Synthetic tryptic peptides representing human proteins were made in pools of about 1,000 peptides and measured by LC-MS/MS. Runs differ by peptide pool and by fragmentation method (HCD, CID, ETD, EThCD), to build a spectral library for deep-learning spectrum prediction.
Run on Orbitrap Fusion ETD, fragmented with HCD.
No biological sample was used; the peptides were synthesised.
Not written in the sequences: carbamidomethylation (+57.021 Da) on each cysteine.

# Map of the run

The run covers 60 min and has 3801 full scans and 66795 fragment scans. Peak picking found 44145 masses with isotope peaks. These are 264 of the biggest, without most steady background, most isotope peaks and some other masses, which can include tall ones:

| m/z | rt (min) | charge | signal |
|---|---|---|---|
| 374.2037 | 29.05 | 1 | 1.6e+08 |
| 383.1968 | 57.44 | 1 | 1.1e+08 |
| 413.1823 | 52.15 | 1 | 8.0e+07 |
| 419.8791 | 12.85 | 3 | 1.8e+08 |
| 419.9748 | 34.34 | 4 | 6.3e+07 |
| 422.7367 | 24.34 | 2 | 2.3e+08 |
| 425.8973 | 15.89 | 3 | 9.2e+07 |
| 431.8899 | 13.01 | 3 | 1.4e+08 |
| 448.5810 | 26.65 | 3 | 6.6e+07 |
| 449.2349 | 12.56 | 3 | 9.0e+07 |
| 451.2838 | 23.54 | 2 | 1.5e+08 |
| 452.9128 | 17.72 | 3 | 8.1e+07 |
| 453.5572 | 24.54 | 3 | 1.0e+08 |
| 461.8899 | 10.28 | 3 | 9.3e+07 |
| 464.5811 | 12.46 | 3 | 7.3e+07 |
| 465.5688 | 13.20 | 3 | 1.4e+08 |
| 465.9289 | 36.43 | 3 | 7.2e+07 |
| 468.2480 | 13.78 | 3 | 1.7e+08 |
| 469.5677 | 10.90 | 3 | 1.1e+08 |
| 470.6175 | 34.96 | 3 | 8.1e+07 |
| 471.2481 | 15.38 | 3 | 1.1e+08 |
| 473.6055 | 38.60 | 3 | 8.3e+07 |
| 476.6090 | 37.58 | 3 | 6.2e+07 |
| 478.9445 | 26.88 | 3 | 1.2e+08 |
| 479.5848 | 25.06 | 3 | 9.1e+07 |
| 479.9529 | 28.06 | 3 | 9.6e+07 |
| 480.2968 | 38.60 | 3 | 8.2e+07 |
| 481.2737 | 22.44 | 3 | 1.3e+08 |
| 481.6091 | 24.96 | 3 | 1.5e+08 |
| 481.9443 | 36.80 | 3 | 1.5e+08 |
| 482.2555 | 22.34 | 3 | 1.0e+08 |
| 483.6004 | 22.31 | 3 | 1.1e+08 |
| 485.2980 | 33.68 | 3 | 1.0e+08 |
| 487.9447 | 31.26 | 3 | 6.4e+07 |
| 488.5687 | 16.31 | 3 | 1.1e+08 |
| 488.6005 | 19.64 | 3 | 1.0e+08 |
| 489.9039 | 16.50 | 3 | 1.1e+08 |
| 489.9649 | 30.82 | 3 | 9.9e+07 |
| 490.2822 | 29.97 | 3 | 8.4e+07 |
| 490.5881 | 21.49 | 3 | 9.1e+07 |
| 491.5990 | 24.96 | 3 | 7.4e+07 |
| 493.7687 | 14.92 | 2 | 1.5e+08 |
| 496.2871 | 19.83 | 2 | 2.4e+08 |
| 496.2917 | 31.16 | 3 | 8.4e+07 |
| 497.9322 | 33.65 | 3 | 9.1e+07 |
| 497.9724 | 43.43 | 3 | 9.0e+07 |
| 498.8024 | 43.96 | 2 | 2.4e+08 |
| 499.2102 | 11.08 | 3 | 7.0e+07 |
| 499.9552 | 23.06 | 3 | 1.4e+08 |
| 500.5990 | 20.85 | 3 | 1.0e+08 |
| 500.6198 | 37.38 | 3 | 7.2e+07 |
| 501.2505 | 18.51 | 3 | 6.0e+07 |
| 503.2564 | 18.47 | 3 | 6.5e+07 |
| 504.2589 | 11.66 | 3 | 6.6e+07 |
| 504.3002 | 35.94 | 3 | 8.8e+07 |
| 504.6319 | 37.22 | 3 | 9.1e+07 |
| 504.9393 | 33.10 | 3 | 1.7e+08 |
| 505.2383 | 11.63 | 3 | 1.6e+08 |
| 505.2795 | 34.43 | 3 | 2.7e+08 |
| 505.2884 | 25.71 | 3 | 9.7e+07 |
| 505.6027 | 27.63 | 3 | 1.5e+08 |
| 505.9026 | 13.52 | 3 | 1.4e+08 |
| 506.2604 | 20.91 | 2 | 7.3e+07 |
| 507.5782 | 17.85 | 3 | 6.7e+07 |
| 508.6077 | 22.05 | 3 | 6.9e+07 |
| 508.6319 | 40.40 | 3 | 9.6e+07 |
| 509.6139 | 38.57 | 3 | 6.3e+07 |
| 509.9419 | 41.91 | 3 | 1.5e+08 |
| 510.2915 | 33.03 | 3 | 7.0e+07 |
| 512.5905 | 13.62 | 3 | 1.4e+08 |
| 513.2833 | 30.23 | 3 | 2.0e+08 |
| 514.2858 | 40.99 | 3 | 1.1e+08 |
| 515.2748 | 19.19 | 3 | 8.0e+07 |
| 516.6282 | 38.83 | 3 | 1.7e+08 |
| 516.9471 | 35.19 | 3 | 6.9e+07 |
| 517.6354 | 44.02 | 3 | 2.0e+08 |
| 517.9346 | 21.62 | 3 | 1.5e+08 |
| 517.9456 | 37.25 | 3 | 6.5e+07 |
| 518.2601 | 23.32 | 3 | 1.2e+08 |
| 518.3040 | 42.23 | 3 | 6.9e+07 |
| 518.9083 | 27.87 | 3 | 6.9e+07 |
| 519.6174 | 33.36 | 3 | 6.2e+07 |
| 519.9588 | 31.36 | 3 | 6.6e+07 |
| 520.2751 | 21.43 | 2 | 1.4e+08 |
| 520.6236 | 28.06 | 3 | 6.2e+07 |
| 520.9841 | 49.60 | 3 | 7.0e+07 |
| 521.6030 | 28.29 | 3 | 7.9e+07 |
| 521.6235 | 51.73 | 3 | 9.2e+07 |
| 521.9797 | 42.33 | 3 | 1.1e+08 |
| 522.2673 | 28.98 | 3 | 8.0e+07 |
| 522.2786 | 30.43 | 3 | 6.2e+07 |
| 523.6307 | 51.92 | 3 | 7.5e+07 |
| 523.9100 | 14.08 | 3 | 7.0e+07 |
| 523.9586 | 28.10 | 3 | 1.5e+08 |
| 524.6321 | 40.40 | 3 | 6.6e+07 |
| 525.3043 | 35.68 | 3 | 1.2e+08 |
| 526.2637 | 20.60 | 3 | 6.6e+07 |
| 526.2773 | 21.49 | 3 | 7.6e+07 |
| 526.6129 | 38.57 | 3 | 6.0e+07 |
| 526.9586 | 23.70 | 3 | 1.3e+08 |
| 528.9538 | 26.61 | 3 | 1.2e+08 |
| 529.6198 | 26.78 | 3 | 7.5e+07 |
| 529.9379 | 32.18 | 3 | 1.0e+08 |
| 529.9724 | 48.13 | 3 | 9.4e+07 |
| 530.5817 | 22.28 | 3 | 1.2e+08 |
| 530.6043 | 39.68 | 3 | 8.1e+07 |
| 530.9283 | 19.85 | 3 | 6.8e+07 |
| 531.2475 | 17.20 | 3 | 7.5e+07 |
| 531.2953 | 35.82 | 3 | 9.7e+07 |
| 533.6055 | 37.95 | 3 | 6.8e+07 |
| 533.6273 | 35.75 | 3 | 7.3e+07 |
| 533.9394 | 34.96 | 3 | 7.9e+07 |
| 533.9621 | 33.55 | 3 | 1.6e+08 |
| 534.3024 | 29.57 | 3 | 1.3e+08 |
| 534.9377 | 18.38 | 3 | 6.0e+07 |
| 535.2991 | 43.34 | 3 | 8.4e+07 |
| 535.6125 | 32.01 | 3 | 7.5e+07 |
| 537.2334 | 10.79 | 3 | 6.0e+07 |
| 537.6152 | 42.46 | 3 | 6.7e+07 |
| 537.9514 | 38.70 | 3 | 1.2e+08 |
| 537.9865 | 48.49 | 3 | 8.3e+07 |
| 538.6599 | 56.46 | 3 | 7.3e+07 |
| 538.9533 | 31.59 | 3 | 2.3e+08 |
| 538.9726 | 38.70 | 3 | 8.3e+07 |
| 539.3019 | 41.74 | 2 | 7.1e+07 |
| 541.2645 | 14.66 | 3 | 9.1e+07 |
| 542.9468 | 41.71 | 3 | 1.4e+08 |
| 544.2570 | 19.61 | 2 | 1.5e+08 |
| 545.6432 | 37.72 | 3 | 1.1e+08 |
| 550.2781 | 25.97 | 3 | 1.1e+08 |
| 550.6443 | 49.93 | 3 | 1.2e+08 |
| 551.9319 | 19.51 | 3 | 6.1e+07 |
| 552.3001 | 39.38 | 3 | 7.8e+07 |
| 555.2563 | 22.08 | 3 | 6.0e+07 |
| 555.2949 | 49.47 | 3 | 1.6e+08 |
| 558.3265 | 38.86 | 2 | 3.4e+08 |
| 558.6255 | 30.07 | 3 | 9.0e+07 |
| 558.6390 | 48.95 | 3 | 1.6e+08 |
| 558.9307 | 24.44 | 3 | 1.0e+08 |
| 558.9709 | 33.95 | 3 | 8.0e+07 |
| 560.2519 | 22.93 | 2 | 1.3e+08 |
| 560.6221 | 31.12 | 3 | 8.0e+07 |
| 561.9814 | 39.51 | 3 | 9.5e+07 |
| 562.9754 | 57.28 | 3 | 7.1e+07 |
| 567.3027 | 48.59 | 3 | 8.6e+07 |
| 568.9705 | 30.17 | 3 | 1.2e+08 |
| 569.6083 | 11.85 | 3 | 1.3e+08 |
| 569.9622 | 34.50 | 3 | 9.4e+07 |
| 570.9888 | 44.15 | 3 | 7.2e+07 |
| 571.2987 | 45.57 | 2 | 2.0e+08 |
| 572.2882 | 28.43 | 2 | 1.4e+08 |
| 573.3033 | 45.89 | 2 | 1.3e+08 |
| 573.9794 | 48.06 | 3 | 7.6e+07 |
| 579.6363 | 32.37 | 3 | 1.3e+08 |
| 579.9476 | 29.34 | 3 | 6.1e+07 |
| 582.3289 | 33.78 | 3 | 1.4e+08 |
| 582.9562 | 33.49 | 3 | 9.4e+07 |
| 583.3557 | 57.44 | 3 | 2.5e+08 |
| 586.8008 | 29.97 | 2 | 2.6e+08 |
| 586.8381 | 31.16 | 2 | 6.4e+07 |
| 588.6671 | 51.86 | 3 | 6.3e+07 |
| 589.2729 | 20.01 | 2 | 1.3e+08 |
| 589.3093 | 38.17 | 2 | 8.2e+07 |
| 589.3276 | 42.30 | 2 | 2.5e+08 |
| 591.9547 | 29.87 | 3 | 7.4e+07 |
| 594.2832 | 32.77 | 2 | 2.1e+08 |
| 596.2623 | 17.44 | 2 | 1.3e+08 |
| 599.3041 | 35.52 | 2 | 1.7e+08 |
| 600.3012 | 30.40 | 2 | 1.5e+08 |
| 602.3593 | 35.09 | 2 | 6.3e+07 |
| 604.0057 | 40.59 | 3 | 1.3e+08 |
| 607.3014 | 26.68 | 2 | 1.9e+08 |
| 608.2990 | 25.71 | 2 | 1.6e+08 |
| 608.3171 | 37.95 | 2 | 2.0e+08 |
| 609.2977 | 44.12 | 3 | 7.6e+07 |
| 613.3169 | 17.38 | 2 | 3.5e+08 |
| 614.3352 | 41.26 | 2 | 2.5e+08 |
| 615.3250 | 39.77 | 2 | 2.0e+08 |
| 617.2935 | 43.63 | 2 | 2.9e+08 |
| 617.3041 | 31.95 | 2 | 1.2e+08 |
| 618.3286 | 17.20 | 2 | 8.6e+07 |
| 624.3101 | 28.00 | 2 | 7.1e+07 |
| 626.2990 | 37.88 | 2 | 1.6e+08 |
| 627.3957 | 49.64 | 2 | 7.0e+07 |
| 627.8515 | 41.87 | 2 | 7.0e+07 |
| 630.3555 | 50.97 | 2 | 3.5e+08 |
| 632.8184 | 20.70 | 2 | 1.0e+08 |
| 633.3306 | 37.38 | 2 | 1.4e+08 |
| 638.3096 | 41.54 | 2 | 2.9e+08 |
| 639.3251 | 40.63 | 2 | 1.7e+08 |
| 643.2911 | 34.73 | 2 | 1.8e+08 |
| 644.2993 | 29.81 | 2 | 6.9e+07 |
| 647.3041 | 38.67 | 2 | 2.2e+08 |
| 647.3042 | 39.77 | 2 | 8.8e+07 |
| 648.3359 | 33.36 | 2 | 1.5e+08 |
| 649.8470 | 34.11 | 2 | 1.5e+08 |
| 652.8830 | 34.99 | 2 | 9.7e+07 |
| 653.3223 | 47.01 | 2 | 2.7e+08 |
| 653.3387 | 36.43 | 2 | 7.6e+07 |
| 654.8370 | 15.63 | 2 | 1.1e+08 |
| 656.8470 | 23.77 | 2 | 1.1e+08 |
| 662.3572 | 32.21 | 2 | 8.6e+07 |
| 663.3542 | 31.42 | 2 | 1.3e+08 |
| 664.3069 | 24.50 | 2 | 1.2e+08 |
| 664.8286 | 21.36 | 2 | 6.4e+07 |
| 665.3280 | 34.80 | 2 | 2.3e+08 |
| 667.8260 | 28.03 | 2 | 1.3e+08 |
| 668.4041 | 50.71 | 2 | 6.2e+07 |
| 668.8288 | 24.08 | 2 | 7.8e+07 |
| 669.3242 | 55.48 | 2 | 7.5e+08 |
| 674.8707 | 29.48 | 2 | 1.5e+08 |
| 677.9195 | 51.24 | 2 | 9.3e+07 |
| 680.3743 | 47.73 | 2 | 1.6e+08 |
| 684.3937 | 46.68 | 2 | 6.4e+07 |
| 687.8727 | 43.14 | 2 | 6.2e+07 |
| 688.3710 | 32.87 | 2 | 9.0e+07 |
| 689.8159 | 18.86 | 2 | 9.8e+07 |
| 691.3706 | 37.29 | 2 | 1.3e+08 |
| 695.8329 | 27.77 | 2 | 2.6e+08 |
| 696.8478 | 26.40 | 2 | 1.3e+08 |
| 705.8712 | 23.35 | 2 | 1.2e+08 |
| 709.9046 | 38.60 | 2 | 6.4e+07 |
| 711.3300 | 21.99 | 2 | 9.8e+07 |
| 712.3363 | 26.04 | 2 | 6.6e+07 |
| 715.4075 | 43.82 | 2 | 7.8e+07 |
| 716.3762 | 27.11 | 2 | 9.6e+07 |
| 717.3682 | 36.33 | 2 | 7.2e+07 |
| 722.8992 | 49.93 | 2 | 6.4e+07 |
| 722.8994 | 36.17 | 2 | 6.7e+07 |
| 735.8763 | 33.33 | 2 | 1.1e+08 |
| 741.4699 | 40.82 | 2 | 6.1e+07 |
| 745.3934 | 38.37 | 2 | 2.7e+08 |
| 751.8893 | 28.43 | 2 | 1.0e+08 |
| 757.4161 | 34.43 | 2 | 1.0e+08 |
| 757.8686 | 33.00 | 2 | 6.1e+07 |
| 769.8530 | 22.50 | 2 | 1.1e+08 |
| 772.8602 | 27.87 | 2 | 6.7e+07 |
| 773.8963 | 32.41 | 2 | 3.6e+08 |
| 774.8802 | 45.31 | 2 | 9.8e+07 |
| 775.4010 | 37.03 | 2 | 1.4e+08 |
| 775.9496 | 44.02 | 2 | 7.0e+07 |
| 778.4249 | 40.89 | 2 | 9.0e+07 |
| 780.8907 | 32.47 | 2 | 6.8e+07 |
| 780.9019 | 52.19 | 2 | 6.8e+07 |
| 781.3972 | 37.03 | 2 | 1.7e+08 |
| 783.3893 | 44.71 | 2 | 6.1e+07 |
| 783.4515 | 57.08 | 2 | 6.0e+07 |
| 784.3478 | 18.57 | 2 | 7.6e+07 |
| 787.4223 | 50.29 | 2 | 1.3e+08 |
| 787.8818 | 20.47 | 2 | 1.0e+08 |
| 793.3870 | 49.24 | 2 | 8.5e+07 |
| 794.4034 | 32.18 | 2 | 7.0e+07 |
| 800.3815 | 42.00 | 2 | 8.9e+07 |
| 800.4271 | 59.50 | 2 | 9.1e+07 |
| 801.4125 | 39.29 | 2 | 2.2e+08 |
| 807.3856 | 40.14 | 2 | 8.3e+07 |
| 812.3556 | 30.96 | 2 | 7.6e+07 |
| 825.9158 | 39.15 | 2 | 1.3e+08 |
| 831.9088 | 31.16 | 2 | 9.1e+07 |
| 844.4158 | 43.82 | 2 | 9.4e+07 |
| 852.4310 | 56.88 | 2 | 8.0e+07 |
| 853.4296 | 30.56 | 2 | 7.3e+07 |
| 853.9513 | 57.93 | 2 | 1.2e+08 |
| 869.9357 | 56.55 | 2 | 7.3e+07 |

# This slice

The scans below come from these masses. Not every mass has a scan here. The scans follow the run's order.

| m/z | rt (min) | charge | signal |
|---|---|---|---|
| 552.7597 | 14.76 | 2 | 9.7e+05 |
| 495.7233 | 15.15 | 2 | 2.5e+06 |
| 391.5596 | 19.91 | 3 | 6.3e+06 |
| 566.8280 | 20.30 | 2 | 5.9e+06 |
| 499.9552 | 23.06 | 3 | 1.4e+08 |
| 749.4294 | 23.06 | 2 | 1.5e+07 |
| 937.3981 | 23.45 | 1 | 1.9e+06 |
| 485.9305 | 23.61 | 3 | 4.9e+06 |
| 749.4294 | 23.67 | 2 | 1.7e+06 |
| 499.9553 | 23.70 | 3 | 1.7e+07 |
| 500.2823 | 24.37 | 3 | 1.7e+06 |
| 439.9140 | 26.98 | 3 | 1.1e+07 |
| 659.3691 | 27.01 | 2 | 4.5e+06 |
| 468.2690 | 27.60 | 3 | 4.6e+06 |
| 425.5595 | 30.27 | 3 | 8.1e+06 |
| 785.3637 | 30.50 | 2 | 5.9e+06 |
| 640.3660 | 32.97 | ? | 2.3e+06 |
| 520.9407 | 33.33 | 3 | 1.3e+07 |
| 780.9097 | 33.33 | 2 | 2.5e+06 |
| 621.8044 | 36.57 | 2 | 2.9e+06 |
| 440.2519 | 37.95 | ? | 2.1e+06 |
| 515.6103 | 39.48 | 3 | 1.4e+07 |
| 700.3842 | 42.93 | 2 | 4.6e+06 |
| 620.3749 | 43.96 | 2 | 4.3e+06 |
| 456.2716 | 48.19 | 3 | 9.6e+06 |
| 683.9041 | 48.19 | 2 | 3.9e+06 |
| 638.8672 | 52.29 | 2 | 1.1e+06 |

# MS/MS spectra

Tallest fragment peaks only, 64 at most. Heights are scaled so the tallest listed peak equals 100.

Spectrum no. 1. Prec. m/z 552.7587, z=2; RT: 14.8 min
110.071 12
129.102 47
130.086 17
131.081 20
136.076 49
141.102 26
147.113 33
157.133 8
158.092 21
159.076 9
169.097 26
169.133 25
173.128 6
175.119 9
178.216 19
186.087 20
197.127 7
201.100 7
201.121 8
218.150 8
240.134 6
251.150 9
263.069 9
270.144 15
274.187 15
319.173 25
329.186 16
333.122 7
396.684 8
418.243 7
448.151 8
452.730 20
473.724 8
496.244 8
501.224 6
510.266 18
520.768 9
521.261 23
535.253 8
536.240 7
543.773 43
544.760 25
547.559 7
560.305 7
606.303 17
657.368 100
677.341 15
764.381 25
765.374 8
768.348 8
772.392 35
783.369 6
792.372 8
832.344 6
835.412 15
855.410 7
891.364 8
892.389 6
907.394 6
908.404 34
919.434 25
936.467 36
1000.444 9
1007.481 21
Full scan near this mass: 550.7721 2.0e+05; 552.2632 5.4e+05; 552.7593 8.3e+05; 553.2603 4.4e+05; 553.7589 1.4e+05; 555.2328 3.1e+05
Peptide call: NAM[Oxidation]DPAAVGSR
ID confidence: confident, 99%
Interpreted peaks: 158.092 a2; 175.119 y1; 186.087 b2; 240.134 internal-PAA; 319.173 y3; 329.186 y7^2; 333.122 b3; 418.243 y4; 448.151 b4; 560.305 y6; 657.368 y7; 768.348 b8-H2O; 772.392 y8; 919.434 y9

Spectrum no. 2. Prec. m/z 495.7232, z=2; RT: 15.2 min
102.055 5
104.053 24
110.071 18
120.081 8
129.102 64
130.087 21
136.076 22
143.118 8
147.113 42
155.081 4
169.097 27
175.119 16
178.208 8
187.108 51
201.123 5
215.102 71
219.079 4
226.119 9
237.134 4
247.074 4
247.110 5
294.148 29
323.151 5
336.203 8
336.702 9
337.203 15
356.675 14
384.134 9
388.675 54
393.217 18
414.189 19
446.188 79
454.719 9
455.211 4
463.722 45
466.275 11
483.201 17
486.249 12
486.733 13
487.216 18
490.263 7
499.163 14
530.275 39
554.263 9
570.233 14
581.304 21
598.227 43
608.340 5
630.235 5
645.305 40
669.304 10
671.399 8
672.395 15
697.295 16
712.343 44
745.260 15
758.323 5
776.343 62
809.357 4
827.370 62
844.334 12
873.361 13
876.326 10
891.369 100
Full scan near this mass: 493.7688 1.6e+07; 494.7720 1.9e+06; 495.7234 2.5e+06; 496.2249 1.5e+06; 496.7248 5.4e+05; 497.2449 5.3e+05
Peptide call: VDMDHVM[Oxidation]K
ID confidence: confident, 99%
Interpreted peaks: 104.053 M immonium; 110.071 H immonium; 129.102 y1-H2O; 130.087 y1-NH3; 147.113 y1; 187.108 a2; 215.102 b2; 219.079 internal-DM-CO; 237.134 internal-HV; 247.074 internal-DM; 247.110 internal-VM[Oxidation]; 294.148 y2; 323.151 y5^2; 356.675 y6-CH4SO^2; 384.134 internal-MDH; 388.675 y6^2; 393.217 y3; 414.189 y7-CH4SO^2; 446.188 y7^2; 463.722 parent-CH4SO^2; 466.275 y4-CH4SO; 483.201 internal-MDHV; 499.163 internal-DMDH; 530.275 y4; 570.233 a5; 581.304 y5-CH4SO; 598.227 b5; 645.305 y5; 669.304 a6; 697.295 b6; 712.343 y6-CH4SO; 776.343 y6; 827.370 y7-CH4SO; 844.334 b7; 873.361 y7-H2O; 891.369 y7

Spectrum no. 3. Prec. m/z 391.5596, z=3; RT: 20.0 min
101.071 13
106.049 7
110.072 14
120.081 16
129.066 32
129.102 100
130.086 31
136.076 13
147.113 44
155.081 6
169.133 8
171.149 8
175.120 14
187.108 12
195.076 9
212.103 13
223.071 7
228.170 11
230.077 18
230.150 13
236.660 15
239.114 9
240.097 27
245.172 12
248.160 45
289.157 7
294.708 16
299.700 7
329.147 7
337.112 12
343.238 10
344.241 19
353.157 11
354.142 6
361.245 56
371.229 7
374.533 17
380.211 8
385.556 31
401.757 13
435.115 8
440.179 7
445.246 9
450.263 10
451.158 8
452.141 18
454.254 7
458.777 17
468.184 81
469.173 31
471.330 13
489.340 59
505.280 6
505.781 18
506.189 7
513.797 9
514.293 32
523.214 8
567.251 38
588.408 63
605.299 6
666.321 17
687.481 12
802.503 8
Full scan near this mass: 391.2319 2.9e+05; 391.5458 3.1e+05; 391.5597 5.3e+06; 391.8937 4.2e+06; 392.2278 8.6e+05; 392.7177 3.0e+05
Peptide call: QQNDVVKLTK
ID confidence: confident, 99%
Interpreted peaks: 101.071 a1; 129.102 y1-H2O; 130.086 y1-NH3; 147.113 y1; 228.170 internal-VK; 230.077 internal-ND; 230.150 y2-H2O; 236.660 y4-NH3^2; 239.114 b2-H2O; 240.097 b2-NH3; 245.172 y4^2; 248.160 y2; 294.708 y5^2; 329.147 internal-NDV; 343.238 y3-H2O; 344.241 y6^2; 353.157 b3-H2O; 354.142 b3-NH3; 361.245 y3; 385.556 parent-H2O^3; 401.757 y7^2; 450.263 y8-NH3^2; 454.254 b8-H2O^2; 458.777 y8^2; 468.184 b4-H2O; 469.173 b4-NH3; 471.330 y4-H2O; 489.340 y4; 514.293 y9-NH3^2; 567.251 b5-H2O; 588.408 y5; 666.321 b6-H2O; 687.481 y6; 802.503 y7

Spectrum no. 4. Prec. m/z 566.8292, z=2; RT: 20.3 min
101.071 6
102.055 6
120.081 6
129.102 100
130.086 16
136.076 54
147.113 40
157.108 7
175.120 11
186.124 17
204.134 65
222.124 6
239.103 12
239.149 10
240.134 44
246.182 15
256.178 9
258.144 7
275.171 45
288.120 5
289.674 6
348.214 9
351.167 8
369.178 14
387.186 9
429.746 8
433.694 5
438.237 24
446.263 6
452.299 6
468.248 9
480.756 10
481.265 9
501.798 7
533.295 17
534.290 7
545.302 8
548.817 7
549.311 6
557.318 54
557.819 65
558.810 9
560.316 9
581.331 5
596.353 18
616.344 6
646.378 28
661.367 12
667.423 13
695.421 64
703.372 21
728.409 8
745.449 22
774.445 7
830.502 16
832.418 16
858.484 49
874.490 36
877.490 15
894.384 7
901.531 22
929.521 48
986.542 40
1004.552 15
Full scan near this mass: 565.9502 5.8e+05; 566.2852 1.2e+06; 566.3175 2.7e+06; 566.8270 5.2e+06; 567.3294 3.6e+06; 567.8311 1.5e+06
Peptide call: RVPVSGVYAGK
ID confidence: confident, 99%
Interpreted peaks: 129.102 y1-H2O; 130.086 y1-NH3; 136.076 Y immonium; 147.113 y1; 186.124 y2-H2O; 204.134 y2; 239.149 b2-NH3; 256.178 b2; 258.144 y3-NH3; 275.171 y3; 289.674 b6-H2O^2; 348.214 b7^2; 429.746 b8^2; 438.237 y4; 452.299 b4; 557.819 parent-H2O^2; 596.353 b6; 667.423 a7; 695.421 b7; 858.484 b8; 901.531 a9; 929.521 b9; 986.542 b10

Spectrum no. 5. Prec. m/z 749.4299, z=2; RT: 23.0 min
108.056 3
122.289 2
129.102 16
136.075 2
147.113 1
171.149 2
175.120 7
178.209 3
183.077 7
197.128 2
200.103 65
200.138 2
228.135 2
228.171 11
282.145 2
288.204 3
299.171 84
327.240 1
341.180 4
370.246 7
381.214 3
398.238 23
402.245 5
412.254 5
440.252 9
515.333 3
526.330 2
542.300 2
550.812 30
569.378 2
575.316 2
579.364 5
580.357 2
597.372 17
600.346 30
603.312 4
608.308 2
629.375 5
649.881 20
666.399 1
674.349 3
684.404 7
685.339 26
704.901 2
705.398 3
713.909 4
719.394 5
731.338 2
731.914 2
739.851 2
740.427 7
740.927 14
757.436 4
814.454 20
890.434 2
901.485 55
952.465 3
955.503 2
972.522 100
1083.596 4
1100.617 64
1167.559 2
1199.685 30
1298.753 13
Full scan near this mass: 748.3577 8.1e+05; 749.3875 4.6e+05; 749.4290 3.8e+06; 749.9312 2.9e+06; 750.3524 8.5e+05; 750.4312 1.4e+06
Peptide call: AQVVKASGQNLNLR
ID confidence: confident, 99%
Interpreted peaks: 175.120 y1; 183.077 b2-NH3; 200.103 b2; 200.138 internal-KA; 228.135 internal-QV; 228.171 internal-VK; 282.145 b3-NH3; 288.204 y2; 299.171 b3; 327.240 internal-VVK; 370.246 a4; 381.214 b4-NH3; 398.238 b4; 402.245 y3; 515.333 y4; 526.330 b5; 542.300 y10-NH3^2; 550.812 y10^2; 569.378 a6; 579.364 b6-H2O; 580.357 b6-H2O iso1; 597.372 b6; 600.346 y11^2; 629.375 y5; 649.881 y12^2; 666.399 b7-H2O; 684.404 b7; 704.901 y13-H2O^2; 705.398 y13-NH3^2; 713.909 y13^2; 740.427 parent-H2O^2; 757.436 y6; 814.454 y7; 901.485 y8; 955.503 y9-NH3; 972.522 y9; 1083.596 y10-NH3; 1100.617 y10; 1199.685 y11; 1298.753 y12

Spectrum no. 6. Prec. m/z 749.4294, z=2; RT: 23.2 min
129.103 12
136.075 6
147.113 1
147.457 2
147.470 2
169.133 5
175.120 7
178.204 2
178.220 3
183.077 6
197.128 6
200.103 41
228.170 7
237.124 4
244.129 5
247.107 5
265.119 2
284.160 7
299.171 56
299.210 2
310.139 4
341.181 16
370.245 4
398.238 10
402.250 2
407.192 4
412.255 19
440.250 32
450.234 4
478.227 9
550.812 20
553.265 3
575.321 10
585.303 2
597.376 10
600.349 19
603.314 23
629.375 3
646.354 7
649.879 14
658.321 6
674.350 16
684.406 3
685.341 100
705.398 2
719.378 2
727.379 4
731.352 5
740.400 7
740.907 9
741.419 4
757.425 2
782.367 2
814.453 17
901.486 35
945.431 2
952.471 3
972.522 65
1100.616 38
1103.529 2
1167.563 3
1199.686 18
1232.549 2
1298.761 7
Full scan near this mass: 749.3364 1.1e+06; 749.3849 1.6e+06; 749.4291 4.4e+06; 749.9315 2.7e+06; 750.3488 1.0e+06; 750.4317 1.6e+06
The same precursor as scan 5 and at about the same time. Shared peaks include scan 5's y8, y9, y10, y10^2, y11, y11^2, y12 and y12^2.
Peptide call: AQVVKASGQNLNLR
ID confidence: confident, 99%
Interpreted peaks: 175.120 y1; 183.077 b2-NH3; 200.103 b2; 228.170 internal-VK; 299.171 b3; 299.210 internal-VKA; 370.245 a4; 398.238 b4; 402.250 y3; 550.812 y10^2; 597.376 b6; 600.349 y11^2; 629.375 y5; 649.879 y12^2; 684.406 b7; 705.398 y13-NH3^2; 740.907 parent-NH3^2; 741.419 b8; 757.425 y6; 814.453 y7; 901.486 y8; 972.522 y9; 1100.616 y10; 1199.686 y11; 1298.761 y12

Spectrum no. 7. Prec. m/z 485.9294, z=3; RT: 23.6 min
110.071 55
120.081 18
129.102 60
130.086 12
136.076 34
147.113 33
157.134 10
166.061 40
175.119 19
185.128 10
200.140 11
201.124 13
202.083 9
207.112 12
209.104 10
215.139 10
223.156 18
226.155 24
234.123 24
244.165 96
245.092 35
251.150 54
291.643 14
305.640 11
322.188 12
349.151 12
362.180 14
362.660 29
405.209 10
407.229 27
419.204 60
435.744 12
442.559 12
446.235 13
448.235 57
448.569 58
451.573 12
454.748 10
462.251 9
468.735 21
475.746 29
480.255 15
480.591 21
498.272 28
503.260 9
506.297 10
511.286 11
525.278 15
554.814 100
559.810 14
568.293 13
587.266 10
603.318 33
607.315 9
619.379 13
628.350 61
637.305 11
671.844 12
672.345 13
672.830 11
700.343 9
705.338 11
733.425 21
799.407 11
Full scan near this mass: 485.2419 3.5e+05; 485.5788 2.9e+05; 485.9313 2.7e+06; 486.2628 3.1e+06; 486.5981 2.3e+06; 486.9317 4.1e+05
Peptide call: IHAYTHNLVYPK
ID confidence: confident, 99%
Interpreted peaks: 110.071 H immonium; 129.102 y1-H2O; 130.086 y1-NH3; 136.076 Y immonium; 147.113 y1; 209.104 internal-HA; 223.156 a2; 226.155 y2-H2O; 234.123 b4-H2O^2; 244.165 y2; 251.150 b2; 322.188 b3; 362.180 b6^2; 407.229 y3; 419.204 b7^2; 435.744 y7^2; 448.235 y11^3; 448.569 y11^3 iso1; 475.746 b8^2; 480.255 parent-NH3^3; 480.591 parent-NH3^3 iso1; 506.297 y4; 525.278 b9^2; 568.293 b5-H2O; 603.318 y10^2; 619.379 y5; 671.844 y11^2; 672.345 y11^2 iso1; 705.338 b6-H2O; 733.425 y6

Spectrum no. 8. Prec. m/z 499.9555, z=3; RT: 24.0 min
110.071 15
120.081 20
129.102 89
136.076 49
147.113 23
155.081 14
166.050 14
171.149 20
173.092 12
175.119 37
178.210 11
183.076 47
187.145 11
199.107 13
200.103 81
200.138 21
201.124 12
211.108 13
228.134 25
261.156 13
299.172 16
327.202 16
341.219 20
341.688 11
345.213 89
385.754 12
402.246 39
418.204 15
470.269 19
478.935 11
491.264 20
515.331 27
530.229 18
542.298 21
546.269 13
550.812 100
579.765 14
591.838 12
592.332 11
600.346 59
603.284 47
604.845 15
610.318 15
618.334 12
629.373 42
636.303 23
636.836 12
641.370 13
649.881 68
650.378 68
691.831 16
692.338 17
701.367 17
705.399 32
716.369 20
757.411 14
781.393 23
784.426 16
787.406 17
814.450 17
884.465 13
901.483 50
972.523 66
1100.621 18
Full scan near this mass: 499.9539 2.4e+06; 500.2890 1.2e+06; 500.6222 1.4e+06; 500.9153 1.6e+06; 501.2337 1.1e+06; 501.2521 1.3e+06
The same neutral mass as scan 6, at another charge. The peaks in common include scan 6's y5, y7, y8, y9, y10, y10^2, y11^2 and y12^2.
Peptide call: AQVVKASGQNLNLR
ID confidence: confident, 99%
Interpreted peaks: 175.119 y1; 183.076 b2-NH3; 200.103 b2; 200.138 internal-KA; 228.134 internal-QV; 299.172 b3; 327.202 internal-QVV; 341.219 internal-LNL; 402.246 y3; 515.331 y4; 542.298 y10-NH3^2; 550.812 y10^2; 591.838 y11-NH3^2; 592.332 y11-NH3^2 iso1; 600.346 y11^2; 629.373 y5; 641.370 y12-NH3^2; 649.881 y12^2; 650.378 y12^2 iso1; 705.399 y13-NH3^2; 814.450 y7; 884.465 y8-NH3; 901.483 y8; 972.523 y9; 1100.621 y10

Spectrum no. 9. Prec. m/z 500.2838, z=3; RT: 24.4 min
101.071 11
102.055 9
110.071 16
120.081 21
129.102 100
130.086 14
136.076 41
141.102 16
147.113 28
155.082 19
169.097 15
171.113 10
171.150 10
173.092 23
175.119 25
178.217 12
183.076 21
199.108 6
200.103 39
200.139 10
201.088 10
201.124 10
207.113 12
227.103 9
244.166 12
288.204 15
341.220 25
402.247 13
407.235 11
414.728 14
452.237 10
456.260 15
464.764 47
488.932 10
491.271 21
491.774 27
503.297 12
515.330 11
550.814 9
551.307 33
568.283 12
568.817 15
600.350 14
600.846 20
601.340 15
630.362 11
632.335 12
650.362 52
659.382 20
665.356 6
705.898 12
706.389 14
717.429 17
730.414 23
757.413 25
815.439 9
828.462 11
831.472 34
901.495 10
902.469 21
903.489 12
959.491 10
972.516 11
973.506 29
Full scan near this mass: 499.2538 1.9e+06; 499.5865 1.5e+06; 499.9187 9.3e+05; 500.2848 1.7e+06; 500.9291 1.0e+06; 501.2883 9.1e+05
Relative to scan 5, the neutral mass is about 0.98 Da heavier. Recurring here: that scan's b2, y1, y2, y3 and y4. Shifted by that mass, divided by the ion's charge: that scan's y5 to 630.362, y7 to 815.439, y8 to 902.469, y9 to 973.506, y10^2 to 551.307.
Peptide call: AQVVKASGQN[Deamidated]LNLR
ID confidence: probable, 95%
Interpreted peaks: 101.071 Q immonium; 175.119 y1; 183.076 b2-NH3; 200.103 b2; 288.204 y2; 341.220 internal-LNL; 402.247 y3; 515.330 y4; 551.307 y10^2; 600.846 y11^2; 601.340 y11^2 iso1; 630.362 y5; 705.898 y13-NH3^2; 706.389 y13-NH3^2 iso1; 815.439 y7; 902.469 y8; 973.506 y9

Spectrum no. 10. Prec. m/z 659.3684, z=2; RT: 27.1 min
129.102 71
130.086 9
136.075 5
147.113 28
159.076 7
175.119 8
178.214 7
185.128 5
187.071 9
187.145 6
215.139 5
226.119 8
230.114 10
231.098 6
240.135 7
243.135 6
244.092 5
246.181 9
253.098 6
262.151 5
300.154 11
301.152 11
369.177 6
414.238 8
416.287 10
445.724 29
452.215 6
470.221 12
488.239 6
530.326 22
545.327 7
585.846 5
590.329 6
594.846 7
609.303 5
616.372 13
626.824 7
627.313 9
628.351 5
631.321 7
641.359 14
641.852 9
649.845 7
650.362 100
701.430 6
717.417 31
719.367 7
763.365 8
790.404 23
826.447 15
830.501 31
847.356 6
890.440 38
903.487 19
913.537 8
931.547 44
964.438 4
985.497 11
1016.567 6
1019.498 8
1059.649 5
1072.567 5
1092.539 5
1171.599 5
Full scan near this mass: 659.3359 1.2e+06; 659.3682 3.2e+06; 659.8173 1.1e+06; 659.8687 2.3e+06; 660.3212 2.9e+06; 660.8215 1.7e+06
Peptide call: EEKTLTAEGLVK
ID confidence: confident, 99%
Interpreted peaks: 129.102 y1-H2O; 130.086 y1-NH3; 147.113 y1; 159.076 internal-EG-CO; 187.071 internal-EG; 187.145 internal-TL-CO; 215.139 internal-TL; 231.098 a2; 246.181 y2; 300.154 internal-EGL; 369.177 b3-H2O; 416.287 y4; 470.221 b4-H2O; 488.239 b4; 530.326 y10^2; 545.327 y5; 585.846 y11-H2O^2; 594.846 y11^2; 616.372 y6; 650.362 parent-H2O^2; 717.417 y7; 830.501 y8; 913.537 y9-H2O; 931.547 y9; 1059.649 y10; 1072.567 b10; 1171.599 b11

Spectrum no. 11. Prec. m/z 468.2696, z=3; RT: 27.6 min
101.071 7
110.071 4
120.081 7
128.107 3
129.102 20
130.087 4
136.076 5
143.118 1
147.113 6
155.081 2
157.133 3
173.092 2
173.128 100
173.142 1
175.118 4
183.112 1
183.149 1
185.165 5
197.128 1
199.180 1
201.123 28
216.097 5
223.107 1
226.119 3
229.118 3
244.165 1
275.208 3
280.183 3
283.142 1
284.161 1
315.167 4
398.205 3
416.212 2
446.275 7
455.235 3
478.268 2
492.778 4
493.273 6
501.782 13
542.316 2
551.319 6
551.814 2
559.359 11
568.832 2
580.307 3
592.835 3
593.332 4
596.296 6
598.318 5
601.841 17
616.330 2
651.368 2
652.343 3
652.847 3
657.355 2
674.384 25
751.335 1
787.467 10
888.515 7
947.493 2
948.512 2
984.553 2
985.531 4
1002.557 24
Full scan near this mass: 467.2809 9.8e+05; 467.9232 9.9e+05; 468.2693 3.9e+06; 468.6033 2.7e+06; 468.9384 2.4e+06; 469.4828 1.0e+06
Peptide call: TVTVNTIDLGNKK
ID confidence: confident, 99%
Interpreted peaks: 129.102 y1-H2O; 130.087 y1-NH3; 147.113 y1; 173.128 a2; 183.112 b2-H2O; 201.123 b2; 216.097 internal-NT; 229.118 internal-ID; 275.208 y2; 280.183 y5^2; 284.161 b3-H2O; 315.167 internal-TVN; 416.212 internal-TVNT; 446.275 y4; 492.778 y9-H2O^2; 493.273 y9-NH3^2; 501.782 y9^2; 551.319 y10^2; 551.814 y10^2 iso1; 559.359 y5; 592.835 y11-H2O^2; 593.332 y11-NH3^2; 598.318 b6-H2O; 601.841 y11^2; 616.330 b6; 657.355 y6-NH3; 674.384 y6; 787.467 y7; 888.515 y8; 984.553 y9-H2O; 985.531 y9-NH3; 1002.557 y9

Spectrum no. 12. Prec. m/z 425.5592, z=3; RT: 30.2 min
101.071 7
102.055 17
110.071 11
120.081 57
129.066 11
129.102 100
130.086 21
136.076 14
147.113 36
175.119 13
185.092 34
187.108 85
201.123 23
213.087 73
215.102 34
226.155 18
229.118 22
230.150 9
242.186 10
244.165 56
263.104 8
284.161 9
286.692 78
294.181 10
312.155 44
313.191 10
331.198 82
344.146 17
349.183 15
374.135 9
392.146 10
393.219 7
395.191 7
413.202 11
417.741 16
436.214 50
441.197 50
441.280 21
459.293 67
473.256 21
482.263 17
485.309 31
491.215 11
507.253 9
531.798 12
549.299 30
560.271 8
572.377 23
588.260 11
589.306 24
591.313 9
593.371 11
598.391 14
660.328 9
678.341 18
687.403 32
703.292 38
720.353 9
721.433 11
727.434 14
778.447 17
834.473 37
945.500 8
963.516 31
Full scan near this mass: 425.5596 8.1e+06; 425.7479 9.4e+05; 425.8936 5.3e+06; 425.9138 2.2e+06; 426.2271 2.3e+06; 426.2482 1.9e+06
Peptide call: PDVEFDIKSPK
ID confidence: confident, 99%
Interpreted peaks: 102.055 E immonium; 120.081 F immonium; 129.102 y1-H2O; 130.086 y1-NH3; 147.113 y1; 185.092 a2; 187.108 internal-DV-CO; 201.123 internal-VE-CO; 213.087 b2; 215.102 internal-DV; 226.155 y2-H2O; 229.118 internal-VE; 230.150 y4^2; 242.186 internal-IK; 244.165 y2; 263.104 internal-FD; 284.161 a3; 286.692 y5^2; 312.155 b3; 313.191 y3-H2O; 331.198 y3; 344.146 internal-DVE; 374.135 internal-EFD-H2O; 392.146 internal-EFD; 413.202 a4; 417.741 y7^2; 441.197 b4; 441.280 y4-H2O; 459.293 y4; 473.256 y8-H2O^2; 482.263 y8^2; 491.215 internal-DVEF; 507.253 b9-H2O^2; 531.798 y9^2; 560.271 a5; 572.377 y5; 588.260 b5; 589.306 y10^2; 687.403 y6; 703.292 b6; 834.473 y7; 945.500 y8-H2O; 963.516 y8

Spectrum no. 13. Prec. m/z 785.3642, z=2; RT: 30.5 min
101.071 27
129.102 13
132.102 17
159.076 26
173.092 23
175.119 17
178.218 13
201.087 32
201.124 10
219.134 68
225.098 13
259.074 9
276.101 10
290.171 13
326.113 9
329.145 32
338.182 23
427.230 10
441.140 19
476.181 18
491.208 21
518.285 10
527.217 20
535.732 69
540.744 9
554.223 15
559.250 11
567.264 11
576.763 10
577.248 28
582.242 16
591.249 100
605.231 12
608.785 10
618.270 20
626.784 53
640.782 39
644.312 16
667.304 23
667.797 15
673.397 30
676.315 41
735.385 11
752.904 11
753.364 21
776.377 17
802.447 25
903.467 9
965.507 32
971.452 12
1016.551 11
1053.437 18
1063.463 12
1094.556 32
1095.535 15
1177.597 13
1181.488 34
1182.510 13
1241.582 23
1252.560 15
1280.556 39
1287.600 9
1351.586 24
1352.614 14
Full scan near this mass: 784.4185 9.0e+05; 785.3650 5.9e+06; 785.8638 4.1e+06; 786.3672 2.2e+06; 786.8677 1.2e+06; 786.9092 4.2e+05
Peptide call: AEQM[Oxidation]EYERQVASL
ID confidence: confident, 99%
Interpreted peaks: 101.071 Q immonium; 132.102 y1; 159.076 internal-AS; 173.092 a2; 201.087 b2; 201.124 y2-H2O; 219.134 y2; 276.101 internal-QM[Oxidation]; 290.171 y3; 329.145 b3; 476.181 b4; 527.217 b8^2; 582.242 b9-H2O^2; 591.249 b9^2; 640.782 b10^2; 673.397 y6; 753.364 parent-CH4SO^2; 802.447 y7; 965.507 y8; 1053.437 b8; 1094.556 y9; 1177.597 y10-CH4SO; 1181.488 b9; 1182.510 b9 iso1; 1241.582 y10; 1252.560 a10; 1280.556 b10; 1287.600 b11-CH4SO; 1351.586 b11; 1352.614 y11-NH3

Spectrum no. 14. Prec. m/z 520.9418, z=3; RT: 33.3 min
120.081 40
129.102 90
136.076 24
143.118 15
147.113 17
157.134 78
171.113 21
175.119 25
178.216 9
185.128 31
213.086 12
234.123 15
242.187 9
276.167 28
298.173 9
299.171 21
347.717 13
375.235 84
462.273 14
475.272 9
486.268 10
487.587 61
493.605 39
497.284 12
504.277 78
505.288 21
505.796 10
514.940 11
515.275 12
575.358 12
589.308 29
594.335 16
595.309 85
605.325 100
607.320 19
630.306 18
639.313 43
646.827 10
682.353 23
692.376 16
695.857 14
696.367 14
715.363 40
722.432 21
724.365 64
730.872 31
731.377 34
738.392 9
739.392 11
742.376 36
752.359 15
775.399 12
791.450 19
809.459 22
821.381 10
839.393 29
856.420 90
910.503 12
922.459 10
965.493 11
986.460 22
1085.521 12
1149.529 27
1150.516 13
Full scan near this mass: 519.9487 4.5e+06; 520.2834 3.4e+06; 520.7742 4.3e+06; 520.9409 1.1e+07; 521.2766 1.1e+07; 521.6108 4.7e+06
Peptide call: LGIKYFSM[Oxidation]TEVTR
ID confidence: confident, 99%
Interpreted peaks: 120.081 F immonium; 136.076 Y immonium; 143.118 a2; 171.113 b2; 175.119 y1; 242.187 internal-IK; 276.167 y2; 375.235 y3; 462.273 internal-GIKY; 486.268 y4-H2O; 504.277 y4; 505.288 y4 iso1; 514.940 parent-H2O^3; 515.275 parent-H2O^3 iso1; 575.358 b5; 605.325 y5; 607.320 y10-CH4SO^2; 630.306 y10-H2O^2; 639.313 y10^2; 692.376 y12-CH4SO^2; 695.857 y11^2; 696.367 y11^2 iso1; 715.363 y12-H2O^2; 724.365 y12^2; 752.359 y6; 775.399 y7-CH4SO; 791.450 b7-H2O; 809.459 b7; 821.381 y7-H2O; 839.393 y7; 922.459 y8-CH4SO; 986.460 y8; 1085.521 y9-CH4SO; 1149.529 y9; 1150.516 y9 iso1

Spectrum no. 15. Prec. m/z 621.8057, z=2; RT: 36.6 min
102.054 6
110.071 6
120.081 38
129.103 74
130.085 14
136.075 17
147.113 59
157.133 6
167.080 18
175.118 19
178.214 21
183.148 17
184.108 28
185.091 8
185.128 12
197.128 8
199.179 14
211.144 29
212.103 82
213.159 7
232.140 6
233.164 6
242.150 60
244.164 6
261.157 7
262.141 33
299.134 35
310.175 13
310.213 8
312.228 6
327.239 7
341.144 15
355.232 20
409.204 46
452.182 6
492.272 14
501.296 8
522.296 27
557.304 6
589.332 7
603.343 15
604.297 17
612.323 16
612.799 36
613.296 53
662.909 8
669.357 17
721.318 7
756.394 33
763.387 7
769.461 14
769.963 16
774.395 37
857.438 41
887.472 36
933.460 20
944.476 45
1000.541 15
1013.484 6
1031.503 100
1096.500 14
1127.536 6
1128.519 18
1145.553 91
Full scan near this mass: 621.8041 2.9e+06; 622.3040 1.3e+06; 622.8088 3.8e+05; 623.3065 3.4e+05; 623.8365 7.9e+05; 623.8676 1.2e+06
Peptide call: PNSSTSFLFDK
ID confidence: confident, 99%
Interpreted peaks: 120.081 F immonium; 129.103 y1-H2O; 130.085 y1-NH3; 147.113 y1; 184.108 a2; 212.103 b2; 233.164 internal-FL-CO; 261.157 internal-FL; 262.141 y2; 299.134 b3; 409.204 y3; 522.296 y4; 612.799 parent-H2O^2; 613.296 parent-NH3^2; 669.357 y5; 721.318 b7; 756.394 y6; 857.438 y7; 944.476 y8; 1013.484 y9-H2O; 1031.503 y9; 1096.500 b10; 1127.536 y10-H2O; 1128.519 y10-NH3; 1145.553 y10

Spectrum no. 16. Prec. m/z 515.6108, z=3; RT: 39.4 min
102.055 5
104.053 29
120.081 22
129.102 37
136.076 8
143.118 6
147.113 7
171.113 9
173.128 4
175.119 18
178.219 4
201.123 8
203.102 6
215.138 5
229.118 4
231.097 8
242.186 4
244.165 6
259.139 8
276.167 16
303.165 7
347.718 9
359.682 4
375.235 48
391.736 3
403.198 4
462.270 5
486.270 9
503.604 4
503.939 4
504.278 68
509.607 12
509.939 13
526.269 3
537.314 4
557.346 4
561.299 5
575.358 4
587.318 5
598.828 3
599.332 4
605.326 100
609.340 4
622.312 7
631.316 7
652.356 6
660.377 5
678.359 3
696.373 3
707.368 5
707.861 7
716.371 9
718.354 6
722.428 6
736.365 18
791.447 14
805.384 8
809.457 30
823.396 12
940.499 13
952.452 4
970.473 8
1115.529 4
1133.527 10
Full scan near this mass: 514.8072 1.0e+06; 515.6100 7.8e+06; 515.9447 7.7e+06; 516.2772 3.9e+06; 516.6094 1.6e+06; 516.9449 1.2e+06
Against scan 14, this peptide measures about 15.99 Da lighter. Recurring here: scan 14's b2, b5, b7, y1, y2, y3, y4 and y5. Shifted by that mass, divided by the ion's charge: scan 14's y6 to 736.365, y7 to 823.396, y8 to 970.473, y9 to 1133.527, y10^2 to 631.316.
Peptide call: LGIKYFSMTEVTR
ID confidence: confident, 99%
Interpreted peaks: 102.055 E immonium; 104.053 M immonium; 120.081 F immonium; 136.076 Y immonium; 143.118 a2; 171.113 b2; 173.128 internal-VT-CO; 175.119 y1; 201.123 internal-VT; 203.102 internal-TE-CO; 229.118 internal-EV; 231.097 internal-TE; 242.186 internal-IK; 259.139 y2-NH3; 276.167 y2; 303.165 y5^2; 359.682 y6-H2O^2; 375.235 y3; 403.198 y7-H2O^2; 462.270 internal-GIKY; 486.270 y4-H2O; 504.278 y4; 509.607 parent-H2O^3; 509.939 parent-NH3^3; 526.269 internal-KYFS; 557.346 b5-H2O; 575.358 b5; 587.318 y5-H2O; 605.326 y5; 622.312 y10-H2O^2; 631.316 y10^2; 707.368 y12-H2O^2; 707.861 y12-NH3^2; 716.371 y12^2; 718.354 y6-H2O; 722.428 b6; 736.365 y6; 791.447 b7-H2O; 805.384 y7-H2O; 809.457 b7; 823.396 y7; 940.499 b8; 952.452 y8-H2O; 970.473 y8; 1115.529 y9-H2O; 1133.527 y9

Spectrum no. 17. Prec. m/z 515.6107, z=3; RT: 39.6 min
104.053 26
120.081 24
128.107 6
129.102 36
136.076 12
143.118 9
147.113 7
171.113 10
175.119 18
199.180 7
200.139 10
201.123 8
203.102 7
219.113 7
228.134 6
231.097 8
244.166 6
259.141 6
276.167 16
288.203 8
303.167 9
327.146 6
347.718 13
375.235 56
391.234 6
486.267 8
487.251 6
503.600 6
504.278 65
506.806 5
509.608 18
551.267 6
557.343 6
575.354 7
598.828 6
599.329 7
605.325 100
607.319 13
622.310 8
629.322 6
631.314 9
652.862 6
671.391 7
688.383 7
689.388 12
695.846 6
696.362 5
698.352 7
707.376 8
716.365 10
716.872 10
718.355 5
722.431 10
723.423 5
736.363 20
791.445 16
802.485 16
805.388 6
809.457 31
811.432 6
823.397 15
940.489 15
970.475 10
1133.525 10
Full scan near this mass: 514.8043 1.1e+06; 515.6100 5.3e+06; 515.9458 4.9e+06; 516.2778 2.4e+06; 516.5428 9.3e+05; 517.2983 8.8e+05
Same precursor as scan 16 and at about the same time. The peaks in common include scan 16's y5, y5^2, y6, y7, y8, y9, y10^2 and y12^2.
Peptide call: LGIKYFSMTEVTR
ID confidence: confident, 99%
Interpreted peaks: 104.053 M immonium; 120.081 F immonium; 136.076 Y immonium; 143.118 a2; 171.113 b2; 175.119 y1; 201.123 internal-VT; 203.102 internal-TE-CO; 231.097 internal-TE; 259.141 y2-NH3; 276.167 y2; 303.167 y5^2; 375.235 y3; 486.267 y4-H2O; 487.251 y4-NH3; 504.278 y4; 509.608 parent-H2O^3; 557.343 b5-H2O; 575.354 b5; 605.325 y5; 622.310 y10-H2O^2; 631.314 y10^2; 716.365 y12^2; 716.872 y12^2 iso1; 718.355 y6-H2O; 722.431 b6; 723.423 b6 iso1; 736.363 y6; 791.445 b7-H2O; 805.388 y7-H2O; 809.457 b7; 823.397 y7; 940.489 b8; 970.475 y8; 1133.525 y9

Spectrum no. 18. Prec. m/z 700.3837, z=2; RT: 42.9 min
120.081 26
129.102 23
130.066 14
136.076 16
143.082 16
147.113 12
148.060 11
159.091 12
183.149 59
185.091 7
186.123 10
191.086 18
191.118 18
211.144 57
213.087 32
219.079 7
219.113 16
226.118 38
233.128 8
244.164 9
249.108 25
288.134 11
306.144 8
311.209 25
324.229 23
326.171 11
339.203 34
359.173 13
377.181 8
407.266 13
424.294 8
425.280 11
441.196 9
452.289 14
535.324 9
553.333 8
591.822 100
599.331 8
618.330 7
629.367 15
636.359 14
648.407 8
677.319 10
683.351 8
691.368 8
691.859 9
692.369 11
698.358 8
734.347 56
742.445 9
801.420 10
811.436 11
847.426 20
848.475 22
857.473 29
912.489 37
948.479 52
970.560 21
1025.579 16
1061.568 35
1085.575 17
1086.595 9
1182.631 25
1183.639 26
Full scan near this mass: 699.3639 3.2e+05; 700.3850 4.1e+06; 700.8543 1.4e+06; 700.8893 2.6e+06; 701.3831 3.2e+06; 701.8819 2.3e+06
Peptide call: GAPIITLGKNWTE
ID confidence: confident, 99%
Interpreted peaks: 148.060 y1; 159.091 W immonium; 226.118 b3; 249.108 y2; 311.209 a4; 324.229 internal-PII; 339.203 b4; 424.294 a5; 425.280 internal-PIIT; 452.289 b5; 535.324 b6-H2O; 553.333 b6; 636.359 y11^2; 648.407 b7-H2O; 677.319 y5; 691.368 parent-H2O^2; 691.859 parent-H2O^2 iso1; 692.369 parent-H2O^2 iso2; 734.347 y6; 847.426 y7; 948.479 y8; 1061.568 y9

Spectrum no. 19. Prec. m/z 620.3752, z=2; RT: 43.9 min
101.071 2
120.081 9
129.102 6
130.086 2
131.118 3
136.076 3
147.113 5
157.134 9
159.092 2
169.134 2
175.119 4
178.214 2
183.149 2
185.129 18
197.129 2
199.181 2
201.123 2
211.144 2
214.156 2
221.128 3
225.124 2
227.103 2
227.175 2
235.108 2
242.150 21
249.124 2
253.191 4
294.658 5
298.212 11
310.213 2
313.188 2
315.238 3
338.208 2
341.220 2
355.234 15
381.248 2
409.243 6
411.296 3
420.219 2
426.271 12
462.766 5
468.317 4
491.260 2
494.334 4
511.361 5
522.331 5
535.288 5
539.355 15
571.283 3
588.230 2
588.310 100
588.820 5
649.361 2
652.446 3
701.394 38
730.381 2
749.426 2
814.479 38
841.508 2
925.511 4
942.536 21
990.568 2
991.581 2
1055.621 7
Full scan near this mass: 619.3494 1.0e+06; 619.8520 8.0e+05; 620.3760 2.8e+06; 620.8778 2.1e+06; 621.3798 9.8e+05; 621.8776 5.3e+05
Peptide call: ALLQLIPASGTR
ID confidence: confident, 99%
Interpreted peaks: 101.071 Q immonium; 157.134 a2; 175.119 y1; 183.149 internal-IP-CO; 185.129 b2; 199.181 internal-LL-CO; 211.144 internal-IP; 214.156 internal-LQ-CO; 227.175 internal-LL; 242.150 internal-LQ; 294.658 y6^2; 298.212 b3; 355.234 internal-LLQ; 409.243 b4-NH3; 420.219 y4; 426.271 b4; 462.766 y9-H2O^2; 468.317 internal-LLQL; 491.260 y5; 511.361 a5; 522.331 b5-NH3; 539.355 b5; 571.283 y6-NH3; 588.310 y6; 652.446 b6; 701.394 y7; 814.479 y8; 925.511 y9-NH3; 942.536 y9; 1055.621 y10

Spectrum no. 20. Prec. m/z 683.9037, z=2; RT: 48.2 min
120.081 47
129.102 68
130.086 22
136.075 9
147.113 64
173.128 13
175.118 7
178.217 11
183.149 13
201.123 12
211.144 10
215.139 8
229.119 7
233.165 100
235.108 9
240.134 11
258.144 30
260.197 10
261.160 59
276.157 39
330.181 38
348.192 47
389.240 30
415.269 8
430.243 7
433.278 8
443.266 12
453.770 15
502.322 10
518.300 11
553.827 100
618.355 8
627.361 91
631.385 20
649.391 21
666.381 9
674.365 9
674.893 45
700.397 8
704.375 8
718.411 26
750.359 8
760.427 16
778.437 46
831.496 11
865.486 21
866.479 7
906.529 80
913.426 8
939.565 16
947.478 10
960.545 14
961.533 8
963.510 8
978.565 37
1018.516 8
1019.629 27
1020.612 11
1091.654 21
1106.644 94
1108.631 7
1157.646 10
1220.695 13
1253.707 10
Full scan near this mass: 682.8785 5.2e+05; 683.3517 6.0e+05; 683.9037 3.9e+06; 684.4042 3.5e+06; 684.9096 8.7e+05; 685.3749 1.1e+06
Peptide call: LFSIKEFILEK
ID confidence: confident, 99%
Interpreted peaks: 120.081 F immonium; 129.102 y1-H2O; 130.086 y1-NH3; 147.113 y1; 173.128 internal-SI-CO; 201.123 internal-SI; 233.165 a2; 235.108 internal-FS; 258.144 y2-H2O; 261.160 b2; 276.157 y2; 330.181 b3-H2O; 348.192 b3; 389.240 y3; 443.266 b4-H2O; 453.770 y7^2; 502.322 y4; 518.300 internal-IKEF; 553.827 y9^2; 618.355 y10-H2O^2; 627.361 y10^2; 631.385 y5-H2O; 649.391 y5; 674.893 parent-H2O^2; 700.397 b6-H2O; 718.411 b6; 760.427 y6-H2O; 778.437 y6; 865.486 b7; 866.479 b7 iso1; 906.529 y7; 960.545 b8-H2O; 961.533 b8-NH3; 978.565 b8; 1091.654 b9; 1106.644 y9; 1220.695 b10; 1253.707 y10

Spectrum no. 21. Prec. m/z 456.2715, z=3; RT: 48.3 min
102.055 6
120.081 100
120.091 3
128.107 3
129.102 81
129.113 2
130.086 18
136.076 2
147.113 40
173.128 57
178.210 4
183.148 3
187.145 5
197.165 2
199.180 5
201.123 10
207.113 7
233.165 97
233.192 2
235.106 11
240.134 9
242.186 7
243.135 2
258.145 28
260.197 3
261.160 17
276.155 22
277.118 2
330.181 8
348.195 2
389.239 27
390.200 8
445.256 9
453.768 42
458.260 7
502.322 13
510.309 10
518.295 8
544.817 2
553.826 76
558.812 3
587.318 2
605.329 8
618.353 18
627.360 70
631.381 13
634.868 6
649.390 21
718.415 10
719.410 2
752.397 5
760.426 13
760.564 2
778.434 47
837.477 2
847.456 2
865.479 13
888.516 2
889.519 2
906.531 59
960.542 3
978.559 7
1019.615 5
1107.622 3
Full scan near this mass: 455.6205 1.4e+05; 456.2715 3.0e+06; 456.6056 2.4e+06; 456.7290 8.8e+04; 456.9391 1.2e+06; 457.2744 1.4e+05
Same neutral mass as scan 20, in a different charge state and at about the same time. Recurring here: scan 20's y3, y4, y5, y6, y7, y7^2, y9^2 and y10^2.
Peptide call: LFSIKEFILEK
ID confidence: confident, 99%
Interpreted peaks: 102.055 E immonium; 120.081 F immonium; 129.102 y1-H2O; 130.086 y1-NH3; 147.113 y1; 173.128 internal-SI-CO; 201.123 internal-SI; 207.113 internal-FS-CO; 233.165 a2; 235.106 internal-FS; 242.186 internal-IK; 243.135 internal-LE; 258.145 y2-H2O; 261.160 b2; 276.155 y2; 277.118 internal-EF; 330.181 b3-H2O; 348.195 b3; 389.239 y3; 390.200 internal-EFI; 445.256 y7-NH3^2; 453.768 y7^2; 458.260 internal-SIKE; 502.322 y4; 510.309 y8^2; 518.295 internal-IKEF; 544.817 y9-H2O^2; 553.826 y9^2; 618.353 y10-H2O^2; 627.360 y10^2; 631.381 y5-H2O; 649.390 y5; 718.415 b6; 719.410 b6 iso1; 760.426 y6-H2O; 778.434 y6; 837.477 a7; 865.479 b7; 888.516 y7-H2O; 889.519 y7-H2O iso1; 906.531 y7; 978.559 b8; 1019.615 y8

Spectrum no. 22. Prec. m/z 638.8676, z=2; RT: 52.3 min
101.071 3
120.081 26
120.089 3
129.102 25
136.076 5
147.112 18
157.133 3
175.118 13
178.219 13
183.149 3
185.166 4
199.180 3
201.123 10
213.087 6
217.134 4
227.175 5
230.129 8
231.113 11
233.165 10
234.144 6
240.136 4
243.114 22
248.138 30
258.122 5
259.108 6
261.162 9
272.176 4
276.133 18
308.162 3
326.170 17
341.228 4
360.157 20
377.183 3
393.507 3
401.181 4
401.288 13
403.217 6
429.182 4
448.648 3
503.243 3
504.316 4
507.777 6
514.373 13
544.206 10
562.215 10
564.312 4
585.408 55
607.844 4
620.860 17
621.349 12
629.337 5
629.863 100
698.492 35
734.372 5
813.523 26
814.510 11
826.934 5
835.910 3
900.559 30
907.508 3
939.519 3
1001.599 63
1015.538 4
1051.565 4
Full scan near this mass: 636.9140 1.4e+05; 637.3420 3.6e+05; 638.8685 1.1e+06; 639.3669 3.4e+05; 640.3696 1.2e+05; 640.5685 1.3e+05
Peptide call: QFTSDIALRLL
ID confidence: confident, 99%
Interpreted peaks: 101.071 a1; 120.081 F immonium; 227.175 y2-H2O; 248.138 a2; 258.122 b2-H2O; 259.108 b2-NH3; 276.133 b2; 341.228 internal-ALR; 360.157 b3-NH3; 377.183 b3; 401.288 y3; 507.777 b9-H2O^2; 514.373 y4; 562.215 b5-NH3; 564.312 b10-H2O^2; 585.408 y5; 629.863 parent-H2O^2; 698.492 y6; 813.523 y7; 900.559 y8; 1001.599 y9

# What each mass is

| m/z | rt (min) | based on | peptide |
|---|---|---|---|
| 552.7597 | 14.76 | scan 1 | NAM[Oxidation]DPAAVGSR |
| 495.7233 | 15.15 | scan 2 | VDMDHVM[Oxidation]K |
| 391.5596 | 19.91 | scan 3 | QQNDVVKLTK |
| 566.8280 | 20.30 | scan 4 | RVPVSGVYAGK |
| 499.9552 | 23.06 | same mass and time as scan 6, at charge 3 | AQVVKASGQNLNLR |
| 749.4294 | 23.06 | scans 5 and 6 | AQVVKASGQNLNLR |
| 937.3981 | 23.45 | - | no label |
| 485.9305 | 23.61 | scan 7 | IHAYTHNLVYPK |
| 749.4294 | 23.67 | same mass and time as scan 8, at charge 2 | AQVVKASGQNLNLR |
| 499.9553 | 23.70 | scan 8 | AQVVKASGQNLNLR |
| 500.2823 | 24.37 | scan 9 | AQVVKASGQN[Deamidated]LNLR |
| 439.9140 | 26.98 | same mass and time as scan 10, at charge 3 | EEKTLTAEGLVK |
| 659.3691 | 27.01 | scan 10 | EEKTLTAEGLVK |
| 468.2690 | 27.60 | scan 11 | TVTVNTIDLGNKK |
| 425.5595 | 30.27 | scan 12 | PDVEFDIKSPK |
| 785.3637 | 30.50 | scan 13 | AEQM[Oxidation]EYERQVASL |
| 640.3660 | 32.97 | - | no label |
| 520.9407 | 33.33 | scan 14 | LGIKYFSM[Oxidation]TEVTR |
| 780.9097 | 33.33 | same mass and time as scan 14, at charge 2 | LGIKYFSM[Oxidation]TEVTR |
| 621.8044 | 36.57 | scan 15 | PNSSTSFLFDK |
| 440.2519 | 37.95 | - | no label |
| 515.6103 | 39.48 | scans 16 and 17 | LGIKYFSMTEVTR |
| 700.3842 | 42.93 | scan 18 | GAPIITLGKNWTE |
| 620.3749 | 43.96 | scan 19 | ALLQLIPASGTR |
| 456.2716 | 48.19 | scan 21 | LFSIKEFILEK |
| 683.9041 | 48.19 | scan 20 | LFSIKEFILEK |
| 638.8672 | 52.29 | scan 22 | QFTSDIALRLL |